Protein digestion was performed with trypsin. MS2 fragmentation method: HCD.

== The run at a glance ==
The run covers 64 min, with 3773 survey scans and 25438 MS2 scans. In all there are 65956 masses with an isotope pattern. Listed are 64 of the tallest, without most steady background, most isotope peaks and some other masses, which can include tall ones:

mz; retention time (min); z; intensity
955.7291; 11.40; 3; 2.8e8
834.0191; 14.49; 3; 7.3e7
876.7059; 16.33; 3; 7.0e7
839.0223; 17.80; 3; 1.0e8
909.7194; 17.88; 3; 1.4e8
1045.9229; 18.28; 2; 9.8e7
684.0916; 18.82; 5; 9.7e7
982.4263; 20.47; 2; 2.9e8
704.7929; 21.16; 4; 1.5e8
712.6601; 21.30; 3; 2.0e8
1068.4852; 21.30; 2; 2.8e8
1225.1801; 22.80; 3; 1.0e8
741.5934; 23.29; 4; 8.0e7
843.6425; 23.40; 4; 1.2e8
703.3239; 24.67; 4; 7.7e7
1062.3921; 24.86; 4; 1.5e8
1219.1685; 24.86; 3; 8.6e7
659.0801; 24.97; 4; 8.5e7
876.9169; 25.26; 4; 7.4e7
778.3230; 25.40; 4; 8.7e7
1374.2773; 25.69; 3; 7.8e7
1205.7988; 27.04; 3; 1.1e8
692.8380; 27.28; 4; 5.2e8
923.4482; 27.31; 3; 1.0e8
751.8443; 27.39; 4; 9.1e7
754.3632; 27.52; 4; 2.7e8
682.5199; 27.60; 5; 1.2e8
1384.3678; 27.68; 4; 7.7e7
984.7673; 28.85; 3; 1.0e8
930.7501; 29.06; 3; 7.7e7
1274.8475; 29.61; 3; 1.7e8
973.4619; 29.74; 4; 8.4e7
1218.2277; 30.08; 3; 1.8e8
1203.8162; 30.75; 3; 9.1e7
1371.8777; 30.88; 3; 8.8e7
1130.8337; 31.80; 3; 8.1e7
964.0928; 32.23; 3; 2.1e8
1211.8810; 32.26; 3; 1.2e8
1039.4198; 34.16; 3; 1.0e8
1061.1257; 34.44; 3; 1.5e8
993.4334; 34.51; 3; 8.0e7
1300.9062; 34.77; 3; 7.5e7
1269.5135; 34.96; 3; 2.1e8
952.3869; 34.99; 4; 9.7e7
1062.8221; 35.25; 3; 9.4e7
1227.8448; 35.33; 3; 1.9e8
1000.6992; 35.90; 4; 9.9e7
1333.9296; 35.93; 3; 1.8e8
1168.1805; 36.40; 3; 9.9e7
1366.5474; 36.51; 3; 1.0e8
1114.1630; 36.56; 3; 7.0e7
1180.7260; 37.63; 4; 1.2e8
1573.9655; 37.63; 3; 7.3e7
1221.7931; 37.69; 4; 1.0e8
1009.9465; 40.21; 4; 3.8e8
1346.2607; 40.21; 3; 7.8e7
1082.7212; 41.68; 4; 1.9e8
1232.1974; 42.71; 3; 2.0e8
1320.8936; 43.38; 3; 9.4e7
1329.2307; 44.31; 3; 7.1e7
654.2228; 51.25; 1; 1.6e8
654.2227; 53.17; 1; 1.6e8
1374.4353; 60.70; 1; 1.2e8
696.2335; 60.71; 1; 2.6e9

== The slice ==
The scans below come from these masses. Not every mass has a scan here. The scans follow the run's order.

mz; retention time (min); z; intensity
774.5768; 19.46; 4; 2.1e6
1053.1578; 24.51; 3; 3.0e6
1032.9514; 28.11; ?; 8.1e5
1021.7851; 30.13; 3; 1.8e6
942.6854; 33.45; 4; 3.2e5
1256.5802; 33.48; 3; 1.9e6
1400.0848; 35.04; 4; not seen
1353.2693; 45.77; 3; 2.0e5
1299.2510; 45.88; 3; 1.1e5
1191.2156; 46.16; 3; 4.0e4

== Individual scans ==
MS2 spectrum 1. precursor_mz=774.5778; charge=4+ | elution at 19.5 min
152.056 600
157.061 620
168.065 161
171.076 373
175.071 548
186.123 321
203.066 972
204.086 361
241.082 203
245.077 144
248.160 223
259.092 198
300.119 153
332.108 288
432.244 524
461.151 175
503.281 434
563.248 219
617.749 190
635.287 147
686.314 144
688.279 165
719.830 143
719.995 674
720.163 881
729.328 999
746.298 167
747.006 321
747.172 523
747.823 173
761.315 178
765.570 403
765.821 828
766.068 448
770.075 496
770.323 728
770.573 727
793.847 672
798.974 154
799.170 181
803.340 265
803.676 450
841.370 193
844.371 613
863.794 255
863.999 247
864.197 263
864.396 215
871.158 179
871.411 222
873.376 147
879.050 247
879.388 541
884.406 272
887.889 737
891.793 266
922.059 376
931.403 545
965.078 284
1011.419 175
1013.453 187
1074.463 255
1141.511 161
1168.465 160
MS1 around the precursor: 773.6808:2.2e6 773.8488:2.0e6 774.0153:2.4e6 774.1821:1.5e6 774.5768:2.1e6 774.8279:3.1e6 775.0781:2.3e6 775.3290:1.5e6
Assignment: SDEENLKEEC(cam)SSTESTQQEHEDAPSTK
ID confidence: very strong
Peak identities: 248.16 is y2, 432.24 is y4, 503.28 is y5, 884.41 is y8, 1013.45 is y9, 1141.51 is y10, 635.29 is y11++, 729.33 is y13++, 793.85 is y14++, 844.37 is y15++, 563.25 is y15+++, 887.89 is y16++, 931.40 is y17++, 1011.42 is y18++, 803.34 is y21+++, 879.05 is y23+++, 922.06 is y24+++, 965.08 is y25+++, 203.07 is b2, 332.11 is b3, 461.15 is b4, 688.28 is b6, 1074.46 is b9, 617.75 is b10++, 746.30 is b13-H2O++, 175.07 is a2, 770.08 is prec-H2O++++, 770.32 is prec-NH3++++, 241.08 is internal-EE-H2O, 245.08 is internal-DE, 259.09 is internal-EE, 770.57 is prec-NH3++++ 13C, 803.68 is y21+++ 13C, 879.39 is y23+++ 13C

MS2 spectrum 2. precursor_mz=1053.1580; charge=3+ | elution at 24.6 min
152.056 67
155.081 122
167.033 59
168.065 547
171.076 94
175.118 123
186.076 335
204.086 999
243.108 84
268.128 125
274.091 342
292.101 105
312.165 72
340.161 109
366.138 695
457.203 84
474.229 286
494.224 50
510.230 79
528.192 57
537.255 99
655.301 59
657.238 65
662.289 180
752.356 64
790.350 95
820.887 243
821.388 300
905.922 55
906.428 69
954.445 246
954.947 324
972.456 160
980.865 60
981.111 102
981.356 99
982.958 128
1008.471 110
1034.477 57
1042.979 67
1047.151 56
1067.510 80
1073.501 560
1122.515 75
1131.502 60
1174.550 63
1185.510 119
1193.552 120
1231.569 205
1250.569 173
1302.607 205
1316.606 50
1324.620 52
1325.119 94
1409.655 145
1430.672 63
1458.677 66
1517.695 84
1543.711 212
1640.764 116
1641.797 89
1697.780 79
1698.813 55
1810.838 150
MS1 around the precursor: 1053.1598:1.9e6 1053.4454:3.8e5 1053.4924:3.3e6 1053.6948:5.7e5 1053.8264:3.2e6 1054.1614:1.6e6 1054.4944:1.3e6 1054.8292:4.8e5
Assignment: GGAGPP(ox)GP(ox)EGGKGAAGPP(ox)GPP(ox)GAAGTP(ox)GLQGMP(ox)GER
ID confidence: moderate
Peak identities: 175.12 is y1, 474.23 is y4, 662.29 is y6, 790.35 is y7, 1073.50 is y10, 537.26 is y10++, 1174.55 is y11, 1231.57 is y12, 1302.61 is y13, 1430.67 is y15, 1543.71 is y16, 1640.76 is y17, 820.89 is y17++, 1697.78 is y18, 1810.84 is y19, 905.92 is y19++, 954.45 is y20++, 982.96 is y21++, 1324.62 is y29++, 1409.66 is y31++, 243.11 is b4, 340.16 is b5, 510.23 is b7, 1122.52 is b14, 1193.55 is b15, 1250.57 is b16, 1517.70 is b19, 1042.98 is b26++, 457.20 is y4-NH3, 954.95 is b24-H2O++, 1034.48 is b26-NH3++, 312.17 is a5, 1047.15 is prec-H2O+++, 155.08 is internal-GP, 171.08 is internal-P(ox)G, 268.13 is internal-GPP(ox), 821.39 is y17++ 13C, 906.43 is y19++ 13C, 1325.12 is y29++ 13C

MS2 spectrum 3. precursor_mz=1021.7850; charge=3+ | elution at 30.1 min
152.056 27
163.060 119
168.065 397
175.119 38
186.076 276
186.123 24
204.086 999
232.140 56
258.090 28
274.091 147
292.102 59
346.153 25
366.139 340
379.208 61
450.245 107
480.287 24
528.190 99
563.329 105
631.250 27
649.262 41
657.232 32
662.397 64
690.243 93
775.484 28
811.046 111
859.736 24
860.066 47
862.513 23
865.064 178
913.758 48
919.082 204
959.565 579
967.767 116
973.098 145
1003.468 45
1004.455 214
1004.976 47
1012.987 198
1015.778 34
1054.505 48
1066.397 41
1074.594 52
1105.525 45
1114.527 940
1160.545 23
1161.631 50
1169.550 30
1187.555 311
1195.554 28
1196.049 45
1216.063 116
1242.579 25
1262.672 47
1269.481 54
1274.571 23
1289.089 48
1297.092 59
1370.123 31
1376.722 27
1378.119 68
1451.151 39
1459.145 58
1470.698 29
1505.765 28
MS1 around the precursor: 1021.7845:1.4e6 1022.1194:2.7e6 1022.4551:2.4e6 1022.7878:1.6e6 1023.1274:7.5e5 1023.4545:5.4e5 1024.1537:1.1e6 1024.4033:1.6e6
Assignment: SSC(cam)GKENTSDPSLVIAFGR, glycosylated (about 1038 Da of glycan, composition uncertain)
ID confidence: strong
Peak identities: 175.12 is y1, 232.14 is y2, 379.21 is y3, 450.25 is y4, 563.33 is y5, 662.40 is y6, 775.48 is y7, 862.51 is y8, 959.57 is y9, 480.29 is y9++, 1074.59 is y10, 1161.63 is y11, 1262.67 is y12, 1376.72 is y13, 1505.77 is y14, 649.26 is b6, 631.25 is b6-H2O, 168.07 is oxonium HexNAc-2H2O, 186.08 is oxonium HexNAc-H2O, 204.09 is oxonium HexNAc, 366.14 is oxonium HexHexNAc, 528.19 is oxonium Hex2HexNAc, 811.05 is Y2+++, 859.74 is Y2+Fuc+++, 865.06 is Y3+++, 919.08 is Y4+++, 973.10 is Y5+++, 1012.99 is Y0++, 1114.53 is Y1++, 1187.56 is Y1+Fuc++, 1216.06 is Y2++, 1289.09 is Y2+Fuc++, 1297.09 is Y3++, 1378.12 is Y4++, 1459.15 is Y5++, 186.12 is internal-GK, 346.15 is internal-C(cam)GK, 860.07 is Y2+Fuc+++ 13C

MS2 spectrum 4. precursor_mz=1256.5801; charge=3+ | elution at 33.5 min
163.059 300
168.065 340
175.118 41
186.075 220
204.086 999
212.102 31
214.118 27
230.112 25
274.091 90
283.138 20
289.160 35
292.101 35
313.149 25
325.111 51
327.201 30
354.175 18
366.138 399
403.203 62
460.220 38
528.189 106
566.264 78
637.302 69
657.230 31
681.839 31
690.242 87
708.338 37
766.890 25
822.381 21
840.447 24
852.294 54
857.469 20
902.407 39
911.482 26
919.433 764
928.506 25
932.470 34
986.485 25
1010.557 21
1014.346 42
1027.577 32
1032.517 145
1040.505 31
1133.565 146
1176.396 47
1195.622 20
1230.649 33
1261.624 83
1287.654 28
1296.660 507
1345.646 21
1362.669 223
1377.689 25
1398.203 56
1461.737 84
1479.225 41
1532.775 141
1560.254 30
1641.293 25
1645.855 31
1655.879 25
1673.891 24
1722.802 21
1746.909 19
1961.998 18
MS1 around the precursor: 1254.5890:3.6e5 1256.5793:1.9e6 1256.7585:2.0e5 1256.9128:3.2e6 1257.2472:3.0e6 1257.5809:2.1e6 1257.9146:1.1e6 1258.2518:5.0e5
Assignment: VNLTTNTIAVTQTLPNAAYNNR plus an N-glycan near 1378 Da; its composition is open
ID confidence: strong
Peak identities: 175.12 is y1, 289.16 is y2, 403.20 is y3, 566.26 is y4, 637.30 is y5, 708.34 is y6, 822.38 is y7, 919.43 is y8, 460.22 is y8++, 1032.52 is y9, 1133.57 is y10, 1261.62 is y11, 1362.67 is y12, 681.84 is y12++, 1461.74 is y13, 1532.78 is y14, 766.89 is y14++, 1645.86 is y15, 1746.91 is y16, 1962.00 is y18, 214.12 is b2, 327.20 is b3, 857.47 is b8, 928.51 is b9, 1027.58 is b10, 902.41 is y8-NH3, 1345.65 is y12-NH3, 840.45 is b8-NH3, 911.48 is b9-NH3, 168.07 is oxonium HexNAc-2H2O, 186.08 is oxonium HexNAc-H2O, 204.09 is oxonium HexNAc, 366.14 is oxonium HexHexNAc, 528.19 is oxonium Hex2HexNAc, 932.47 is Y2+++, 986.49 is Y3+++, 1040.51 is Y4+++, 1296.66 is Y1++, 1398.20 is Y2++, 1479.23 is Y3++, 1560.25 is Y4++, 212.10 is internal-PN, 230.11 is internal-TQ, 283.14 is internal-PNA, 354.18 is internal-PNAA

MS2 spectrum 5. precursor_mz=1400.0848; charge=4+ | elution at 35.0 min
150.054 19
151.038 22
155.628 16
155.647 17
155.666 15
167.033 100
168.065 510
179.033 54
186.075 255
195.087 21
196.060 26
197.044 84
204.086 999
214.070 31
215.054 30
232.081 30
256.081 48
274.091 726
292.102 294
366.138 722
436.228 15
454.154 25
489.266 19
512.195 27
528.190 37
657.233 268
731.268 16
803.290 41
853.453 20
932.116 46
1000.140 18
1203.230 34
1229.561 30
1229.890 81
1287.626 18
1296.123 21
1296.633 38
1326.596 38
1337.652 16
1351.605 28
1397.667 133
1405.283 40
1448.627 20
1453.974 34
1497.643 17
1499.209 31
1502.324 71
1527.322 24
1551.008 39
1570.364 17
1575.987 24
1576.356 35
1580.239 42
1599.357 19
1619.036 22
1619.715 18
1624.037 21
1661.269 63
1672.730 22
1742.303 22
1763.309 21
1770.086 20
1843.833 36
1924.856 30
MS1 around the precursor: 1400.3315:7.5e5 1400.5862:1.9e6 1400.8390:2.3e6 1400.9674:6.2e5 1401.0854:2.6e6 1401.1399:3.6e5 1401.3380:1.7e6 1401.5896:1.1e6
Assignment: none found

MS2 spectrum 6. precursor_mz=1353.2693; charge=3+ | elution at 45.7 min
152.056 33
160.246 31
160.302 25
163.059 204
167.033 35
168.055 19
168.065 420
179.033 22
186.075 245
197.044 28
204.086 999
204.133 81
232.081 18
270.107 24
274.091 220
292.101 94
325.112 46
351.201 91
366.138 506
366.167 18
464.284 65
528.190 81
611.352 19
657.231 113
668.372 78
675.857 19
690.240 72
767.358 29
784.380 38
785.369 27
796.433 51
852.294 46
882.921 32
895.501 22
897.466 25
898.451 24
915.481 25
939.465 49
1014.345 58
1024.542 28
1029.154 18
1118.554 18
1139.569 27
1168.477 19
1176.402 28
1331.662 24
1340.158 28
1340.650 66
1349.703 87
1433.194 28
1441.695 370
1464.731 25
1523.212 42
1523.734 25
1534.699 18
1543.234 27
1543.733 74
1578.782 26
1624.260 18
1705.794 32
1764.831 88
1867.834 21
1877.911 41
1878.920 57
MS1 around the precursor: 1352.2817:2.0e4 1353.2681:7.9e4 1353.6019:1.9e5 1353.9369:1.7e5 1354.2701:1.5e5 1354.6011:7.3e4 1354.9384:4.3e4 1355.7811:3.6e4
Assignment: GTEVNTTVIGENDPIDEVQGFLFGK plus an N-glycan near 1378 Da; its composition is open
ID confidence: strong
Peak identities: 204.13 is y2, 351.20 is y3, 464.28 is y4, 611.35 is y5, 668.37 is y6, 796.43 is y7, 895.50 is y8, 1024.54 is y9, 1139.57 is y10, 1349.70 is y12, 1464.73 is y13, 1578.78 is y14, 1764.83 is y16, 882.92 is y16++, 1877.91 is y17, 939.47 is y17++, 915.48 is b9, 270.11 is b3-H2O, 784.38 is b8-H2O, 785.37 is b8-NH3, 897.47 is b9-H2O, 898.45 is b9-NH3, 168.07 is oxonium HexNAc-2H2O, 186.08 is oxonium HexNAc-H2O, 204.09 is oxonium HexNAc, 366.14 is oxonium HexHexNAc, 528.19 is oxonium Hex2HexNAc, 1029.15 is Y2+++, 1340.16 is Y0++, 1441.70 is Y1++, 1543.23 is Y2++, 1624.26 is Y3++, 1340.65 is Y0++ 13C, 1543.73 is Y2++ 13C, 1878.92 is y17 13C

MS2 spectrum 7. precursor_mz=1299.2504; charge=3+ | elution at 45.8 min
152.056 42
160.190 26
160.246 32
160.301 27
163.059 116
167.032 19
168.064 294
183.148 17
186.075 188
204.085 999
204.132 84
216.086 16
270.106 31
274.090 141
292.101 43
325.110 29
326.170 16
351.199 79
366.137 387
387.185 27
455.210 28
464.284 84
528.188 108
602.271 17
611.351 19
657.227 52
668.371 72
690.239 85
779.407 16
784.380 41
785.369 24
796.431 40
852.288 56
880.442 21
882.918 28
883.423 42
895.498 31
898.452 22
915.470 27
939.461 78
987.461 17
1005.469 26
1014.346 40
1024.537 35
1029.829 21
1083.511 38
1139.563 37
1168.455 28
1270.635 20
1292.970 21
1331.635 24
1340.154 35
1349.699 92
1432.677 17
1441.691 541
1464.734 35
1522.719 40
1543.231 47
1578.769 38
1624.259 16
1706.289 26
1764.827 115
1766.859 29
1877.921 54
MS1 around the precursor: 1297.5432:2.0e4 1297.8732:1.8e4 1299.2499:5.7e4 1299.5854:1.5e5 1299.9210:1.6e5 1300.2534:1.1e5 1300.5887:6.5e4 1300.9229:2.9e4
Assignment: GTEVNTTVIGENDPIDEVQGFLFGK plus an N-glycan near 1216 Da; its composition is open
ID confidence: strong
Peak identities: 204.13 is y2, 351.20 is y3, 464.28 is y4, 611.35 is y5, 668.37 is y6, 796.43 is y7, 895.50 is y8, 1024.54 is y9, 1139.56 is y10, 1349.70 is y12, 1464.73 is y13, 1578.77 is y14, 1764.83 is y16, 882.92 is y16++, 1877.92 is y17, 939.46 is y17++, 387.19 is b4, 602.27 is b6, 915.47 is b9, 779.41 is y7-NH3, 270.11 is b3-H2O, 784.38 is b8-H2O, 898.45 is b9-NH3, 1522.72 is b15-H2O, 168.06 is oxonium HexNAc-2H2O, 186.08 is oxonium HexNAc-H2O, 204.09 is oxonium HexNAc, 366.14 is oxonium HexHexNAc, 528.19 is oxonium Hex2HexNAc, 1340.15 is Y0++, 1441.69 is Y1++, 1543.23 is Y2++, 1624.26 is Y3++, 326.17 is internal-DPI, 455.21 is internal-PIDE, 883.42 is y16++ 13C

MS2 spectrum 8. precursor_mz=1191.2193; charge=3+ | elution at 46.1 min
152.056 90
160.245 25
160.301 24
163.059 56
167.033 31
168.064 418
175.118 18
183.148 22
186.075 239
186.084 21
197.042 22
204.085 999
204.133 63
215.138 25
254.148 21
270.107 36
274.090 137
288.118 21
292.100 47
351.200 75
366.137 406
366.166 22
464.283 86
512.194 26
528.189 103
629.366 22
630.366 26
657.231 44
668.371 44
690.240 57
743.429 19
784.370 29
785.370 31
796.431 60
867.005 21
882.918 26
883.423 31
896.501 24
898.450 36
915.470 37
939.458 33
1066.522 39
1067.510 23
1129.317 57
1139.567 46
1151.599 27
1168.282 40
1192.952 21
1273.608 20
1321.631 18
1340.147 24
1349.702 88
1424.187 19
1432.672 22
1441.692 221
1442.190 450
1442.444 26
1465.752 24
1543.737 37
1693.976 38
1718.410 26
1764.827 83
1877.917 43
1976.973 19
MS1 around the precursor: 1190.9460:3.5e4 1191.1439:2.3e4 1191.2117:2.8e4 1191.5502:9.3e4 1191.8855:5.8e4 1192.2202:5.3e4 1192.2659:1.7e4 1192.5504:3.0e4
Assignment: GTEVNTTVIGENDPIDEVQGFLFGK plus an N-glycan near 892 Da; its composition is open
ID confidence: strong
Peak identities: 204.13 is y2, 351.20 is y3, 464.28 is y4, 668.37 is y6, 796.43 is y7, 1139.57 is y10, 1349.70 is y12, 1764.83 is y16, 882.92 is y16++, 1877.92 is y17, 939.46 is y17++, 1976.97 is y18, 288.12 is b3, 915.47 is b9, 270.11 is b3-H2O, 784.37 is b8-H2O, 898.45 is b9-NH3, 168.06 is oxonium HexNAc-2H2O, 186.08 is oxonium HexNAc-H2O, 204.09 is oxonium HexNAc, 366.14 is oxonium HexHexNAc, 528.19 is oxonium Hex2HexNAc, 1340.15 is Y0++, 1441.69 is Y1++, 186.08 is internal-QG, 883.42 is y16++ 13C, 1442.19 is Y1++ 13C

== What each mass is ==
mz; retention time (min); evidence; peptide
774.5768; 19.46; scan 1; SDEENLKEEC(cam)SSTESTQQEHEDAPSTK
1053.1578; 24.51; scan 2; GGAGPP(ox)GP(ox)EGGKGAAGPP(ox)GPP(ox)GAAGTP(ox)GLQGMP(ox)GER (uncertain)
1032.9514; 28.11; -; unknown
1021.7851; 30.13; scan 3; SSC(cam)GKENTSDPSLVIAFGR with an N-glycan of about 1038 Da, composition not settled
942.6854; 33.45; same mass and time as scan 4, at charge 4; VNLTTNTIAVTQTLPNAAYNNR carrying about 1378 Da of N-glycan of unsettled composition
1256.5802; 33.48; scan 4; VNLTTNTIAVTQTLPNAAYNNR with an N-glycan of about 1378 Da, composition not settled
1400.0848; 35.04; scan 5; unknown
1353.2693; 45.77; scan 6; GTEVNTTVIGENDPIDEVQGFLFGK, glycosylated (about 1378 Da of glycan, composition uncertain)
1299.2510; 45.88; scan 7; GTEVNTTVIGENDPIDEVQGFLFGK, glycosylated (about 1216 Da of glycan, composition uncertain)
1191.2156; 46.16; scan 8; GTEVNTTVIGENDPIDEVQGFLFGK, glycosylated (about 892 Da of glycan, composition uncertain)